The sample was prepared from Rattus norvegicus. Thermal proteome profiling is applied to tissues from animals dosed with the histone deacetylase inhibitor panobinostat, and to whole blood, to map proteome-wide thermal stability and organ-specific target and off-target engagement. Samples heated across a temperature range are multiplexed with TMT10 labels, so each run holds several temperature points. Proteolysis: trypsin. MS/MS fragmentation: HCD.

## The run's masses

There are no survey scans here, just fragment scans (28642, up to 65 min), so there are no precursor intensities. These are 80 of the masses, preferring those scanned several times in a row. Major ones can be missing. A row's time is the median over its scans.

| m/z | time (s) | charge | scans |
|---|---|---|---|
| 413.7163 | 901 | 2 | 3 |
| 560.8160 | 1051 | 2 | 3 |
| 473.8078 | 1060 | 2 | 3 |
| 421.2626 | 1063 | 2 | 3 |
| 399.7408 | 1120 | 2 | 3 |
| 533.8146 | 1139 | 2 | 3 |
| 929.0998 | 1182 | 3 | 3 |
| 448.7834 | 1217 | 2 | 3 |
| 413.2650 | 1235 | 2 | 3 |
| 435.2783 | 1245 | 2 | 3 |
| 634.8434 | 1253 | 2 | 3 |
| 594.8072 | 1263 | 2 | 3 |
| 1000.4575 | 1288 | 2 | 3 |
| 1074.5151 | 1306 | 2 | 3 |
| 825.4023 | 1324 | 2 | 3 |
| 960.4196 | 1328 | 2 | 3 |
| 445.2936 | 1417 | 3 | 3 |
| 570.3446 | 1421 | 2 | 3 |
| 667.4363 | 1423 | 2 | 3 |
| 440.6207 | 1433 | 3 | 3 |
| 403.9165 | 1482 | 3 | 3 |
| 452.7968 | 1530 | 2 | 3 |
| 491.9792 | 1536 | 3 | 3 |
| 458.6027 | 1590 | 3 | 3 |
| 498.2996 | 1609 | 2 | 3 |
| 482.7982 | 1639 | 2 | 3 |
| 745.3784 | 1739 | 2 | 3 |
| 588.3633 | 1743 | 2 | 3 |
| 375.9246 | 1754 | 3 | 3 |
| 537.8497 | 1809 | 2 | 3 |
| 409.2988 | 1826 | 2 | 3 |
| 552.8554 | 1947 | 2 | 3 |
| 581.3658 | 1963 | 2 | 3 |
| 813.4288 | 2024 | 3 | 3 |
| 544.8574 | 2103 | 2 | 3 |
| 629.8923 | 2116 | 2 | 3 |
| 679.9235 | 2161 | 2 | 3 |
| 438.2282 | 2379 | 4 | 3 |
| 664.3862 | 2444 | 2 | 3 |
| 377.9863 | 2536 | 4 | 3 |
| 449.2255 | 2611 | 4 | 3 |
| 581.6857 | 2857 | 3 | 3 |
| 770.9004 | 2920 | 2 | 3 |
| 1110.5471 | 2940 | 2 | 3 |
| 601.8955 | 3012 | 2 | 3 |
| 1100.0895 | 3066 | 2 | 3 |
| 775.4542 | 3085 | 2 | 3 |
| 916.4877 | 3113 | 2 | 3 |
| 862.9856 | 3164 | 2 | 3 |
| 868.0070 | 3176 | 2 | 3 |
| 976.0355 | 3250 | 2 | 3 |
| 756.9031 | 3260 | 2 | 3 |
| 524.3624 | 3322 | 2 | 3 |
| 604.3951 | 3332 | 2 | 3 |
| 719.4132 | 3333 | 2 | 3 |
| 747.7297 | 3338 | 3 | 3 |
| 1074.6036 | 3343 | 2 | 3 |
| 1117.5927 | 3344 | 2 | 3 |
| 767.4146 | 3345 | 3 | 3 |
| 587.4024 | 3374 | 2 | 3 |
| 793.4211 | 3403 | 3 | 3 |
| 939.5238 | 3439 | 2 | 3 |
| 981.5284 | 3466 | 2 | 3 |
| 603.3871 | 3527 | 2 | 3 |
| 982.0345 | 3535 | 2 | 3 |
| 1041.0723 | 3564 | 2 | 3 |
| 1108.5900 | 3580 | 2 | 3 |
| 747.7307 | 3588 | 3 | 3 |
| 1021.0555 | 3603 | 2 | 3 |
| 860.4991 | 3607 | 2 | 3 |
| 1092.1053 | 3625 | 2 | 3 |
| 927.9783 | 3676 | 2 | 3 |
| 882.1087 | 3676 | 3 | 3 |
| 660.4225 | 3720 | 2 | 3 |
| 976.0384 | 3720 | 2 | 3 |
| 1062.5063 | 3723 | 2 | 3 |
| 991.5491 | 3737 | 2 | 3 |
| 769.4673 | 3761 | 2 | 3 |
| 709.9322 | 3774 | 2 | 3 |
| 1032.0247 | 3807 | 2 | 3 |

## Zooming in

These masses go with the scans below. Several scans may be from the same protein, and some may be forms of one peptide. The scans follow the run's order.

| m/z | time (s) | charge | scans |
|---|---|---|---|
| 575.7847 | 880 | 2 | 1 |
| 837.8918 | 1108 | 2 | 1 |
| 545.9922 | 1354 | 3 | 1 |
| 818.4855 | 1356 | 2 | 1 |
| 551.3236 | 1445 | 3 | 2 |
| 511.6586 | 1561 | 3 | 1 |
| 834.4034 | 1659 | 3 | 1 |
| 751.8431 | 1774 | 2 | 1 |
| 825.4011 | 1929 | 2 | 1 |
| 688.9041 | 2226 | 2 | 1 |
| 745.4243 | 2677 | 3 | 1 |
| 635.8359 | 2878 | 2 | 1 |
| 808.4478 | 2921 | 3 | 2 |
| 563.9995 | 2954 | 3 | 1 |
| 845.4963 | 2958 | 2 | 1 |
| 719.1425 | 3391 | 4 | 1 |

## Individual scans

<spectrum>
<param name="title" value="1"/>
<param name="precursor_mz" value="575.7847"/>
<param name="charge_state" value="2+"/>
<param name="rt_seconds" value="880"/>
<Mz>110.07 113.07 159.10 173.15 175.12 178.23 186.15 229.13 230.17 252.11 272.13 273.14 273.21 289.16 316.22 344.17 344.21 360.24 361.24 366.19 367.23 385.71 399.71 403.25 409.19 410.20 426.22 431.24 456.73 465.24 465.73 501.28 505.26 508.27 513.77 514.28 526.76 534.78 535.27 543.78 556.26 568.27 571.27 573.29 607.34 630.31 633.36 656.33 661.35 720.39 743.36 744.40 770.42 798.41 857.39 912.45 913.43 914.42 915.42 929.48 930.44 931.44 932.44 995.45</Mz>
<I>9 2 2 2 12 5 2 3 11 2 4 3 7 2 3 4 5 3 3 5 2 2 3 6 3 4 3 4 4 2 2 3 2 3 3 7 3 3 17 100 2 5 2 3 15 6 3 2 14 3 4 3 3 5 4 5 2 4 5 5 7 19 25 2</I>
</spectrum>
Ranked matches:
  (+229.16)-NSM(+15.99)FHNR, probability 0.90
From: Protein arginine N-methyltransferase 1 (Prmt1, Q63009)
Interpreted peaks:
110.07	H immonium
175.12	y1
230.17	tag ion
272.13	y2-NH3
289.16	y2
316.22	a1
344.21	b1
403.25	a2
409.19	y3-NH3
426.22	y3
431.24	b2
514.28	b3-CH4SO
543.78	precursor-CH4SO++
556.26	y4-NH3
573.29	y4
656.33	y5-CH4SO
661.35	b4-CH4SO
743.36	y6-CH4SO
798.41	b5-CH4SO
912.45	b6-CH4SO

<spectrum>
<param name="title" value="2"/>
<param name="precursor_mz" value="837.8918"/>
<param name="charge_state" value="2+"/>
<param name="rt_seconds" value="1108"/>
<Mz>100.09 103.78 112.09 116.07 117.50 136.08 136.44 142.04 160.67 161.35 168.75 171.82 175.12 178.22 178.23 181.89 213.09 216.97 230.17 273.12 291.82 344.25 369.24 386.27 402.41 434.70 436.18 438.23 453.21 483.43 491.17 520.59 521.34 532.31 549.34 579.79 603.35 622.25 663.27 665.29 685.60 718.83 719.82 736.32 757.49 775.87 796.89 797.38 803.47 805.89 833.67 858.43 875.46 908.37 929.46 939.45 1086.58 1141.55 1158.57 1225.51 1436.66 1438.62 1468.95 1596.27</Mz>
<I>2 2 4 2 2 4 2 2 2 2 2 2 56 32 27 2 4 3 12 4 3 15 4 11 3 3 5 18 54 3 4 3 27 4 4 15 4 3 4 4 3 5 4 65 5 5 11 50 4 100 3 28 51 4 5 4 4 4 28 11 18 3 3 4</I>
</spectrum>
Ranked matches:
  (+229.16)-RYAM(+15.99)GDAPDYDR, probability 0.99
From: Glutathione S-transferase Mu 1 (Gstm1, P04905)
Interpreted peaks:
112.09	R-NH3 immonium
136.08	Y immonium
175.12	y1
230.17	tag ion
273.12	y2-NH3
386.27	b1
436.18	y3-NH3
453.21	y3
491.17	internal PDYD
521.34	a2
532.31	b2-NH3
549.34	b2
603.35	b3-NH3
665.29	y5
736.32	y6
805.89	precursor-CH4SO++
875.46	b6-CH4SO
908.37	y8
939.45	b6
1158.57	b9-CH4SO
1225.51	y11-CH4SO
1436.66	b11-CH4SO

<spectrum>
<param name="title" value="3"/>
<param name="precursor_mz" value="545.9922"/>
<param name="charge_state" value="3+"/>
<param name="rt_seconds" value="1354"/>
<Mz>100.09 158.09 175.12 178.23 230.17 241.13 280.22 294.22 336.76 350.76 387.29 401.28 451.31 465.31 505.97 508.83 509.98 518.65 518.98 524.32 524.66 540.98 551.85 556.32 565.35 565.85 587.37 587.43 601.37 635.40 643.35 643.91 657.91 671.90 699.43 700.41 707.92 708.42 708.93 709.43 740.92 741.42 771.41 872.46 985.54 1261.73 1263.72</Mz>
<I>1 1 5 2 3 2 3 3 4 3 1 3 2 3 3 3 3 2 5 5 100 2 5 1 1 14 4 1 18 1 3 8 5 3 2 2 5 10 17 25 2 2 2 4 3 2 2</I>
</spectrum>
Ranked matches:
  (+229.16)-K(+229.16)ITQSNAIM(+15.99)R, probability 0.99
From: Glutathione S-transferase Mu 1 (Gstm1, P04905)
Interpreted peaks:
158.09	y1-NH3
175.12	y1
230.17	tag ion
294.22	b1++
350.76	b2++
401.28	b3++
465.31	b4++
508.83	b5++
524.66	precursor-CH4SO+++
556.32	y5-CH4SO
565.85	b6++
587.43	b1
601.37	b7++
643.35	y6-CH4SO
657.91	b8++
771.41	y7-CH4SO
872.46	y8-CH4SO
985.54	y9-CH4SO

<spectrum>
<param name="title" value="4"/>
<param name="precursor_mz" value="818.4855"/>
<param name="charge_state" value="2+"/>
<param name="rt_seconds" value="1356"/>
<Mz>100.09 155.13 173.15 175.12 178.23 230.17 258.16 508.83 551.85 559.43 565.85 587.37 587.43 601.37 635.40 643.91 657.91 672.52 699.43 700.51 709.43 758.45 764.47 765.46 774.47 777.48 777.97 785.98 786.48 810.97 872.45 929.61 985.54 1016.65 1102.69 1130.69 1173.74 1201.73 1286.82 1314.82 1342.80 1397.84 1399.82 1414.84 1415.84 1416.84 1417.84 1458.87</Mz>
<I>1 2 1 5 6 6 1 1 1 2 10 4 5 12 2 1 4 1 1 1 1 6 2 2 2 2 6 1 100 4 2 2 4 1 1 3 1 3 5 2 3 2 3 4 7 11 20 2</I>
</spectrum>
The same neutral mass as scan 3, at another charge and at about the same time. Recurring here: scan 3's b1, b5++, b6++, b7++, b8++ and y1.
Ranked matches:
  (+229.16)-K(+229.16)ITQSNAIM(+15.99)R, probability 0.99
From: Glutathione S-transferase Mu 1 (Gstm1, P04905)
Interpreted peaks:
175.12	y1
230.17	tag ion
258.16	y2-CH4SO
508.83	b5++
559.43	a1
565.85	b6++
587.43	b1
601.37	b7++
657.91	b8++
672.52	a2
700.51	b2
786.48	precursor-CH4SO++
872.45	y8-CH4SO
929.61	b4
985.54	y9-CH4SO
1016.65	b5
1102.69	a6
1130.69	b6
1173.74	a7
1201.73	b7
1286.82	a8
1314.82	b8
1397.84	b9-CH4SO

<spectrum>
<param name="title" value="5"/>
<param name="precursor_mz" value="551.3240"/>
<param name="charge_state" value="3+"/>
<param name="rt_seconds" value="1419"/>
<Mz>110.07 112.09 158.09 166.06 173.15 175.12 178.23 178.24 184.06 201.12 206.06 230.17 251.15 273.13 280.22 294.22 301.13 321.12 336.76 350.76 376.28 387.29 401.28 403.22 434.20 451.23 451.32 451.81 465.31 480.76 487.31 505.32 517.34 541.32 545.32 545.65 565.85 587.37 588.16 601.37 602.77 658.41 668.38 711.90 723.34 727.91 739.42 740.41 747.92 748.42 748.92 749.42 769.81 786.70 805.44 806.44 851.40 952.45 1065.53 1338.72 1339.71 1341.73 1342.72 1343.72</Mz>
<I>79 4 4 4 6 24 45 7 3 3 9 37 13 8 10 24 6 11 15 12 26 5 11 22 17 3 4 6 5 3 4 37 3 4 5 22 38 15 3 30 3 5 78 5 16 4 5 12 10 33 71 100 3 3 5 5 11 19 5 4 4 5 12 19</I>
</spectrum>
Compared with scan 4, the neutral mass is about 15.99 Da heavier. The peaks in common include scan 4's b6++, b7++ and y1.
Ranked matches:
  (+229.16)-K(+229.16)ITQSNAIM(+31.99)R, probability 0.90
From: Glutathione S-transferase Mu 1 (Gstm1, P04905)
Interpreted peaks:
112.09	R-NH3 immonium
158.09	y1-NH3
175.12	y1
230.17	tag ion
294.22	b1++
321.12	y2-NH3
350.76	b2++
401.28	b3++
434.20	y3-NH3
451.23	y3
465.31	b4++
545.32	precursor-H2O+++
545.65	precursor-NH3+++
565.85	b6++
601.37	b7++
723.34	y6
739.42	b9++
851.40	y7
952.45	y8
1065.53	y9

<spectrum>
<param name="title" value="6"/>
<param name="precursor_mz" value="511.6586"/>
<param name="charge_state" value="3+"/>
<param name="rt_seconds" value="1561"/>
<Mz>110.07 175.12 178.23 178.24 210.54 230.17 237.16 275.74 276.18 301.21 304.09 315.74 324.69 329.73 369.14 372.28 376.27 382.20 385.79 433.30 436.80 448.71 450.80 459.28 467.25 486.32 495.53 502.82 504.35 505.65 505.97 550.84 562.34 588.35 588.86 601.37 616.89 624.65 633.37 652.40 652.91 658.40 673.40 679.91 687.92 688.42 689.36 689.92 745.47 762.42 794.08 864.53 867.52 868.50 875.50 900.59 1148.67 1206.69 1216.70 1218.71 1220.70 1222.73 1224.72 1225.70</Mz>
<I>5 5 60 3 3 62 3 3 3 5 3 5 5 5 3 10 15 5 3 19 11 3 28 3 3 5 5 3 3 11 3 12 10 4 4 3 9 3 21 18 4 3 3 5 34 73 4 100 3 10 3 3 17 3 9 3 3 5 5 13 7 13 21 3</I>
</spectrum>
Ranked matches:
  (+229.16)-AK(+229.16)LEAEGK(+229.16), probability 0.99
From: Nuclear transcription factor Y subunit alpha (Nfya, P18576)
Interpreted peaks:
230.17	tag ion
301.21	b1
329.73	b2++
376.27	y1
433.30	y2
450.80	b4++
486.32	b5++
505.65	precursor-H2O+++
550.84	b6++
562.34	y3
616.89	y7++
633.37	y4
762.42	y5
875.50	y6
900.59	b4

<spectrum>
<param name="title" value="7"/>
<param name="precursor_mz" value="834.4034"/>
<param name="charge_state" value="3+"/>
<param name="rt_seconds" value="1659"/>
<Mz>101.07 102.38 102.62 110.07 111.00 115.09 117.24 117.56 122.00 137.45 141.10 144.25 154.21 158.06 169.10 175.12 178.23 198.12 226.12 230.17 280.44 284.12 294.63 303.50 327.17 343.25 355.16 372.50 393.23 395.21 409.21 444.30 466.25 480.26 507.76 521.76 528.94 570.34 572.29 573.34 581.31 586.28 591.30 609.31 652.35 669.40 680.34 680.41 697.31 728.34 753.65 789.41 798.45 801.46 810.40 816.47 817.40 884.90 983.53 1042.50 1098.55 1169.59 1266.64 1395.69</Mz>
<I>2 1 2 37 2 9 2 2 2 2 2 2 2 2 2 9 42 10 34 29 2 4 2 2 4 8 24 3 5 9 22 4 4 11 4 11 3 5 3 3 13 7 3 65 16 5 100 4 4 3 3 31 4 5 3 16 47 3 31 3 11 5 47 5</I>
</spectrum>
Ranked matches:
  (+229.16)-YSEAHPQEPADGQEVLQAM(+15.99)R, probability 0.90
From: Sulfhydryl oxidase 1 (Qsox1, Q6IUU3)
Interpreted peaks:
101.07	Q immonium
110.07	H immonium
141.10	internal PA-CO
169.10	internal PA
175.12	y1
198.12	internal PQ-CO
226.12	internal PQ
230.17	tag ion
284.12	internal PAD
355.16	internal PQE
393.23	b1
409.21	b5++
480.26	b2
521.76	b7++
570.34	y5-CH4SO
581.31	a3
586.28	b8++
591.30	b3-H2O
609.31	b3
652.35	a4
669.40	y6-CH4SO
680.34	b4
789.41	a5
798.45	y7-CH4SO
817.40	b5
884.90	b14++
983.53	y9-CH4SO
1098.55	y10-CH4SO
1169.59	y11-CH4SO
1266.64	y12-CH4SO
1395.69	y13-CH4SO

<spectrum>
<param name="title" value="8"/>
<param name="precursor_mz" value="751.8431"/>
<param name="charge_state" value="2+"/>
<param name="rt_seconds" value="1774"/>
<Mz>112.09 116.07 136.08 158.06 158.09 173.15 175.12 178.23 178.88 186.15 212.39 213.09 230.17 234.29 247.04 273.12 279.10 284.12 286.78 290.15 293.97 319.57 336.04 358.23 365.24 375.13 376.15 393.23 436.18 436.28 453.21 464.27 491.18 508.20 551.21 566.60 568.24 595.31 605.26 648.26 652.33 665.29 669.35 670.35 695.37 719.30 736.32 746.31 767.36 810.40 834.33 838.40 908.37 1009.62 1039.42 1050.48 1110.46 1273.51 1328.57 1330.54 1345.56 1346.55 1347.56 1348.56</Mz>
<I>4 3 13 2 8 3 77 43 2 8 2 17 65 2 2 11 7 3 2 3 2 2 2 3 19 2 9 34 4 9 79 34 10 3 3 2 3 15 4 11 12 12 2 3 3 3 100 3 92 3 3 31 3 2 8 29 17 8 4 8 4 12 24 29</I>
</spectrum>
Relative to scan 2, the neutral mass is about 172.10 Da lighter. The peaks in common include scan 2's y1, y3, y5, y6 and y8. Shifted by that mass: that scan's b6 to 767.36 (b5 here).
Ranked matches:
  (+229.16)-YAMGDAPDYDR, probability 0.99
From: Glutathione S-transferase Mu 1 (Gstm1, P04905)
Interpreted peaks:
112.09	R-NH3 immonium
136.08	Y immonium
158.09	y1-NH3
175.12	y1
213.09	internal PD
230.17	tag ion
273.12	y2-NH3
279.10	internal DY
284.12	internal DAP
290.15	y2
365.24	a1
375.13	internal AMGD
376.15	internal PDY
393.23	b1
436.18	y3-NH3
436.28	a2
453.21	y3
464.27	b2
491.18	internal PDYD
551.21	y4-NH3
568.24	y4
595.31	b3
648.26	y5-NH3
652.33	b4
665.29	y5
719.30	y6-NH3
736.32	y6
767.36	b5
810.40	a6
834.33	y7-NH3
838.40	b6
908.37	y8
1039.42	y9
1050.48	b8
1110.46	y10
1328.57	b10

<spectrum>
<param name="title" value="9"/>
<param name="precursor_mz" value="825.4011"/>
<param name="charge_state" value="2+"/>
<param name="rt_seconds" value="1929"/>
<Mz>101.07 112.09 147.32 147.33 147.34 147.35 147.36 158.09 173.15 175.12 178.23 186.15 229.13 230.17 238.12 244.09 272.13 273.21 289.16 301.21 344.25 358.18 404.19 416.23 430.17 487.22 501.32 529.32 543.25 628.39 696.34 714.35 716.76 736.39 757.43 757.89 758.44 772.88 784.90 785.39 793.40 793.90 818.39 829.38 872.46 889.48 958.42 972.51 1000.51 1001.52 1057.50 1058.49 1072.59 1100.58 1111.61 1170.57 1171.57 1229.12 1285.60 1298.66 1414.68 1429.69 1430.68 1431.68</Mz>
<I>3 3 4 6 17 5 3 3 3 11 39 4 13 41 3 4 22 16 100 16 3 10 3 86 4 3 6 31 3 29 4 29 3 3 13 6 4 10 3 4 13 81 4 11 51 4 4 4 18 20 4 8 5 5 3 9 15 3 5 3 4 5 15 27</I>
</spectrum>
Ranked matches:
  (+229.16)-ADIVEN(+0.98)QVM(+15.99)DNR, probability 0.98
From: Glutathione S-transferase Mu 1 (Gstm1, P04905)
Interpreted peaks:
101.07	Q immonium
112.09	R-NH3 immonium
158.09	y1-NH3
175.12	y1
230.17	tag ion
244.09	internal N(+0.98)Q
272.13	y2-NH3
273.21	a1
289.16	y2
301.21	b1
404.19	y3
416.23	b2
487.22	y4-CH4SO
501.32	a3
529.32	b3
628.39	b4
714.35	y6-CH4SO
757.43	b5
793.40	precursor-CH4SO++
829.38	y7-CH4SO
872.46	b6
958.42	y8-CH4SO
972.51	a7
1000.51	b7
1001.52	b7 13C
1170.57	y10-CH4SO
1285.60	y11-CH4SO

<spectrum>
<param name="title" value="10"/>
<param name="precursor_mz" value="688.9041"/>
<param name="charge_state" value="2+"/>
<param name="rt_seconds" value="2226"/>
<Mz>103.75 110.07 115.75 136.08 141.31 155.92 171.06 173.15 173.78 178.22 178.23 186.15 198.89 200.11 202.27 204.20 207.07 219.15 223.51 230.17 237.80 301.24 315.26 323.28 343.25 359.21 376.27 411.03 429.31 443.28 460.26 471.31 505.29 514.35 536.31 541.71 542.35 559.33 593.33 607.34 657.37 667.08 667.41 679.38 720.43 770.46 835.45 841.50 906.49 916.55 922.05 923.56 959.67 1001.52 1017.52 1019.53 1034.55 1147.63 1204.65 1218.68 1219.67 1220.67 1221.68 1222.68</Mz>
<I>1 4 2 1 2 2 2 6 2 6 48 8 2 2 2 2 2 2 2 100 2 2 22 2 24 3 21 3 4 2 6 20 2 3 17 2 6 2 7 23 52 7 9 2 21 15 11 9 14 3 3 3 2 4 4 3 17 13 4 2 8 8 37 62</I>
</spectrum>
Ranked matches:
  (+229.16)-IQADIAC(+57.02)K(+229.16), probability 0.99
From: Tektin-2 (Tekt2, Q6AYM2)
Interpreted peaks:
230.17	tag ion
315.26	a1
343.25	b1
376.27	y1
471.31	b2
514.35	a3
536.31	y2
542.35	b3
607.34	y3
657.37	b4
720.43	y4
770.46	b5
835.45	y5
841.50	b6
906.49	y6
1001.52	b7
1017.52	y7-NH3
1034.55	y7

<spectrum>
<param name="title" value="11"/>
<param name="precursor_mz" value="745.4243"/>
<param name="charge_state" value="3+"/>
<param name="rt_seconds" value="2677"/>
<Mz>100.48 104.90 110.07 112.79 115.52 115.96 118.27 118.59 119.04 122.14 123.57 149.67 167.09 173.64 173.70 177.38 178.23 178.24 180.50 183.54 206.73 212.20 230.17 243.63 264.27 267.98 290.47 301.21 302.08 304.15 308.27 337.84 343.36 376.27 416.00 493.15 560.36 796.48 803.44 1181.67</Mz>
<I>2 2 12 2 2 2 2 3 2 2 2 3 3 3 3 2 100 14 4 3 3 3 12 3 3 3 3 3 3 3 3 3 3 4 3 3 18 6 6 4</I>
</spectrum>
Ranked matches:
  (+229.16)-ALGPVESLQGHLQDPSK(+229.16), probability 0.70
  anything else, probability 0.30
From: Lethal(2) giant larvae protein homolog 1 (Llgl1, G3V6I1), if the peptide is right
Interpreted peaks:
110.07	H immonium
230.17	tag ion
301.21	b1
376.27	y1
560.36	y3
796.48	b6
803.44	y5
1181.67	b10

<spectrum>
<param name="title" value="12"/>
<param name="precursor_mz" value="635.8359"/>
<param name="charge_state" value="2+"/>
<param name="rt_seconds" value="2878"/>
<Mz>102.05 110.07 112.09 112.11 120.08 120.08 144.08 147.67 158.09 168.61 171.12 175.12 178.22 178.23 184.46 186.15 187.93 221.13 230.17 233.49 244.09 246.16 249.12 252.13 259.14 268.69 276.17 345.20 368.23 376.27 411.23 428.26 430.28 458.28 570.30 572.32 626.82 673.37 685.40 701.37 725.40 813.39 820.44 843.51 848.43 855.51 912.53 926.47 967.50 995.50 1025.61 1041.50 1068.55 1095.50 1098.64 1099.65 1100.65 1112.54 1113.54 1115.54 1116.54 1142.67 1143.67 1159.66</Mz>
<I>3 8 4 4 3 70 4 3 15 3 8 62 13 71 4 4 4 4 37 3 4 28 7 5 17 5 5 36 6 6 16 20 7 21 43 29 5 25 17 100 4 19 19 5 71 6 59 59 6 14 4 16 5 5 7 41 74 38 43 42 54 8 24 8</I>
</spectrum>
Ranked matches:
  (+229.16)-DINEFFTR, probability 0.99
From: Sulfhydryl oxidase 1 (Qsox1, Q6IUU3)
Interpreted peaks:
102.05	E immonium
112.09	R-NH3 immonium
120.08	F immonium
158.09	y1-NH3
175.12	y1
221.13	internal FT-CO
230.17	tag ion
244.09	internal NE
249.12	internal FT
259.14	y2-NH3
276.17	y2
345.20	b1
430.28	a2
458.28	b2
570.30	y4
572.32	b3
626.82	precursor-H2O++
673.37	a4
701.37	b4
813.39	y6
820.44	a5
848.43	b5
926.47	y7
967.50	a6
995.50	b6

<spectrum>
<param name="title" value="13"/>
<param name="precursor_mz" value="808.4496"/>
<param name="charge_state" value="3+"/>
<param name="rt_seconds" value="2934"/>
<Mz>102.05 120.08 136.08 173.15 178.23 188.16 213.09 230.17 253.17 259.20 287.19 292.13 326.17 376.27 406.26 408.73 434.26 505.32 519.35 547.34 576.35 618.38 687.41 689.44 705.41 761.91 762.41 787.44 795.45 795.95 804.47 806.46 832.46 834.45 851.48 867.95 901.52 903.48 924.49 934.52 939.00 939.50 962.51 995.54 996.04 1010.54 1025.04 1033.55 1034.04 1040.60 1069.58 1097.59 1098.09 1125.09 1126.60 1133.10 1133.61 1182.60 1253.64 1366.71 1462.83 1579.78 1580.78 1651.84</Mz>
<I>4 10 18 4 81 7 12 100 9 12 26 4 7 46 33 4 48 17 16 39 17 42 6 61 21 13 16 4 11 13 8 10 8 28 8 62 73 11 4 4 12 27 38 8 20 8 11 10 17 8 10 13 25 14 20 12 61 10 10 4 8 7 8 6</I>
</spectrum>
Ranked matches:
  (+229.16)-GFLASEQYGALRPDLAEK(+229.16), probability 0.99
From: 5', 3'-nucleotidase, cytosolic (Nt5c, D3ZWR1)
Interpreted peaks:
102.05	E immonium
120.08	F immonium
136.08	Y immonium
213.09	internal PD
230.17	tag ion
253.17	y2++
259.20	a1
287.19	b1
292.13	internal QY
326.17	internal PDL
376.27	y1
406.26	a2
434.26	b2
505.32	y2
519.35	a3
547.34	b3
576.35	y3
618.38	b4
687.41	b5-H2O
689.44	y4
705.41	b5
761.91	b12++
762.41	b12++ 13C
787.44	y5-NH3
795.45	y12++
795.95	y12++ 13C
804.47	y5
806.46	a6
834.45	b6
867.95	b14++
901.52	y6
903.48	y14++
924.49	b15++
934.52	a7
939.00	y15++
962.51	b7
995.54	y16++
1040.60	y7-NH3
1182.60	b9
1253.64	b10
1366.71	b11

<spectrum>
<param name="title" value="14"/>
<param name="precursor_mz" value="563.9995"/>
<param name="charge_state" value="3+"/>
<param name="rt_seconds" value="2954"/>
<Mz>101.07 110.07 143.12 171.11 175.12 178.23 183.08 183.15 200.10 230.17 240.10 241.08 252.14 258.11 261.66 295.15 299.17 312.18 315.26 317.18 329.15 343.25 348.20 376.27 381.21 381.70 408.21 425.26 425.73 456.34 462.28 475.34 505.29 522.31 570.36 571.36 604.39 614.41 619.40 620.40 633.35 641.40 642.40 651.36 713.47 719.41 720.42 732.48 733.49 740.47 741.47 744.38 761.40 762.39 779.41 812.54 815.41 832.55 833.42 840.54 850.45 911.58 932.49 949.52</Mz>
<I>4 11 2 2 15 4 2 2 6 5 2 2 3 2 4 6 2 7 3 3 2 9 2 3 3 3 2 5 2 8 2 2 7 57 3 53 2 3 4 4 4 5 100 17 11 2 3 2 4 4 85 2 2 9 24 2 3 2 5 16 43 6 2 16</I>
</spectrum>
Ranked matches:
  (+229.16)-ILDAVVAQEPLHR, probability 0.99
From: 116 kDa U5 small nuclear ribonucleoprotein component (Eftud2, F1LM66)
Interpreted peaks:
101.07	Q immonium
110.07	H immonium
143.12	internal AV-CO
171.11	internal AV
175.12	y1
200.10	internal AQ
230.17	tag ion
240.10	internal QE-H2O
258.11	internal QE
261.66	y4++
295.15	y2-NH3
299.17	internal VAQ
312.18	y2
315.26	a1
317.18	y5-H2O++
329.15	internal AQE
343.25	b1
348.20	internal PLH
381.21	y6-H2O++
381.70	y6-NH3++
425.26	y3
425.73	y7++
456.34	b2
505.29	y4-NH3
522.31	y4
571.36	b3
614.41	a4
633.35	y5-H2O
642.40	b4
651.36	y5
713.47	a5
741.47	b5
761.40	y6-H2O
762.39	y6-NH3
779.41	y6
812.54	a6
833.42	y7-NH3
840.54	b6
850.45	y7
911.58	b7
932.49	y8-NH3
949.52	y8
Probably co-isolated: (+229.16)-IIYIVHDEVK(+229.16) [z=3] - y1 376.27, y2 475.34, y3 604.39, b3 619.40, y4 719.41, b4 732.48

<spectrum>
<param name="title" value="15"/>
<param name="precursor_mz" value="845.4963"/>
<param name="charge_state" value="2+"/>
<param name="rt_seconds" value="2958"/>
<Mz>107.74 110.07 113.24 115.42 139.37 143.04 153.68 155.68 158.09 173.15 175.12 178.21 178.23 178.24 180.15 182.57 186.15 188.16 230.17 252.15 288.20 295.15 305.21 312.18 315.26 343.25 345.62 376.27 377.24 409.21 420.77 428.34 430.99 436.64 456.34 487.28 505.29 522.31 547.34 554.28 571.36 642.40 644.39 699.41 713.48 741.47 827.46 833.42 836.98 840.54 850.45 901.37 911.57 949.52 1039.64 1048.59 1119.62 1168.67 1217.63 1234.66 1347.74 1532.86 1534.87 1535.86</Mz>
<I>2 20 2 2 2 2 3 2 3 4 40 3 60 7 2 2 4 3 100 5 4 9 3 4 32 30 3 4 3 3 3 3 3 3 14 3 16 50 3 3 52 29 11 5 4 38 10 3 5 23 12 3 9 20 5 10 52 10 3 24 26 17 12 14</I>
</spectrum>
The same neutral mass as scan 14, at another charge and at about the same time. Shared peaks include that scan's b5, b6, b7, y1, y2, y4, y7 and y8.
Ranked matches:
  (+229.16)-ILDAVVAQEPLHR, probability 0.99
From: 116 kDa U5 small nuclear ribonucleoprotein component (Eftud2, F1LM66)
Interpreted peaks:
110.07	H immonium
158.09	y1-NH3
175.12	y1
230.17	tag ion
295.15	y2-NH3
312.18	y2
315.26	a1
343.25	b1
428.34	a2
456.34	b2
505.29	y4-NH3
522.31	y4
571.36	b3
642.40	b4
713.48	a5
741.47	b5
833.42	y7-NH3
836.98	precursor-NH3++
840.54	b6
850.45	y7
911.57	b7
949.52	y8
1039.64	b8
1048.59	y9
1119.62	y10
1168.67	b9
1217.63	y11-NH3
1234.66	y11
1347.74	y12

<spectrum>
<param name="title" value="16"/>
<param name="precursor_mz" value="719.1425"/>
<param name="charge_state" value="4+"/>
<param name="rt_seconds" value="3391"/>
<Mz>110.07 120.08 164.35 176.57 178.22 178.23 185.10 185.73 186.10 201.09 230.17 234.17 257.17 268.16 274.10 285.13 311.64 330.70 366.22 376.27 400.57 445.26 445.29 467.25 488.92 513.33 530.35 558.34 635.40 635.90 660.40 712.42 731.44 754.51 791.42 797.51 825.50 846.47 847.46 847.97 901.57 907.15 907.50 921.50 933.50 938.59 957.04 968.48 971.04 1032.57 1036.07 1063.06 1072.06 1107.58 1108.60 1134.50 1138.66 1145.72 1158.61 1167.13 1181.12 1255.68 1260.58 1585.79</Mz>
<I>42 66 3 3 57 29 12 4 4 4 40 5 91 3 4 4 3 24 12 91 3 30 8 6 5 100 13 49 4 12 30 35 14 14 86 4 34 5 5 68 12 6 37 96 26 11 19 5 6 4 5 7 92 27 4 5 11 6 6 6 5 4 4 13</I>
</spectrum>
Ranked matches:
  (+229.16)-SQLPGIIAEGRDDLFVSDAFHK(+229.16), probability 0.99
From: Antithrombin-III (rCG_45963, A6ID68)
Interpreted peaks:
110.07	H immonium
120.08	F immonium
230.17	tag ion
257.17	y2++
268.16	internal LPG
274.10	internal SDA
285.13	internal FH
330.70	y3++
366.22	y4++
376.27	y1
445.26	b2
467.25	y6++
513.33	y2
530.35	a3
558.34	b3
660.40	y3
712.42	b5
731.44	y4
791.42	b13++
797.51	a6
825.50	b6
846.47	y5
847.97	b14++
921.50	b15++
933.50	y6
938.59	b7
971.04	b16++
1032.57	y7
1063.06	b18-H2O++
1072.06	b18++
1107.58	b19++
1138.66	b9
1158.61	y19++
1181.12	b20++

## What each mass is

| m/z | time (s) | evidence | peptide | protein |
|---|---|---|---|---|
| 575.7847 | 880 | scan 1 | (+229.16)-NSM(+15.99)FHNR | Prmt1 |
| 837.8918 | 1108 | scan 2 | (+229.16)-RYAM(+15.99)GDAPDYDR | Gstm1 |
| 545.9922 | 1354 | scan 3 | (+229.16)-K(+229.16)ITQSNAIM(+15.99)R | Gstm1 |
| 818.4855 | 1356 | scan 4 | (+229.16)-K(+229.16)ITQSNAIM(+15.99)R | Gstm1 |
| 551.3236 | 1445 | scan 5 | (+229.16)-K(+229.16)ITQSNAIM(+31.99)R | Gstm1 |
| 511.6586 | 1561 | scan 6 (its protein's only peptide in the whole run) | (+229.16)-AK(+229.16)LEAEGK(+229.16) | Nfya (rests on one peptide) |
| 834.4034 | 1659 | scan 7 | (+229.16)-YSEAHPQEPADGQEVLQAM(+15.99)R | Qsox1 |
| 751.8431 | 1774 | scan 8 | (+229.16)-YAMGDAPDYDR | Gstm1 |
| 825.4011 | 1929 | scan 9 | (+229.16)-ADIVEN(+0.98)QVM(+15.99)DNR | Gstm1 |
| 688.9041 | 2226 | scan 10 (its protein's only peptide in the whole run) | (+229.16)-IQADIAC(+57.02)K(+229.16) | Tekt2 (rests on one peptide) |
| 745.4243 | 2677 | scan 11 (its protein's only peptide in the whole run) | (+229.16)-ALGPVESLQGHLQDPSK(+229.16) (uncertain) | Llgl1, if the peptide is right (rests on one peptide) |
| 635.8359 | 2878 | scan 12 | (+229.16)-DINEFFTR | Qsox1 |
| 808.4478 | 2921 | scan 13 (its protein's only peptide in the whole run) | (+229.16)-GFLASEQYGALRPDLAEK(+229.16) | Nt5c (rests on one peptide) |
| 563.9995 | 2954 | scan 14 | (+229.16)-ILDAVVAQEPLHR | Eftud2 |
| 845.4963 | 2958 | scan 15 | (+229.16)-ILDAVVAQEPLHR | Eftud2 |
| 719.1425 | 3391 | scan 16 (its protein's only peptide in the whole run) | (+229.16)-SQLPGIIAEGRDDLFVSDAFHK(+229.16) | Antithrombin-III (A6ID68) (rests on one peptide) |

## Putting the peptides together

- Scans 2, 3, 4, 5, 8 and 9: 4 peptides of Glutathione S-transferase Mu 1 (Gstm1, P04905). These scans cover residues 32-43, 69-78 and 97-108 of its 218 residues.
- Scans 7 and 12: 2 peptides of Sulfhydryl oxidase 1 (Qsox1, Q6IUU3). These scans cover residues 178-185 and 424-443 of its 750 residues.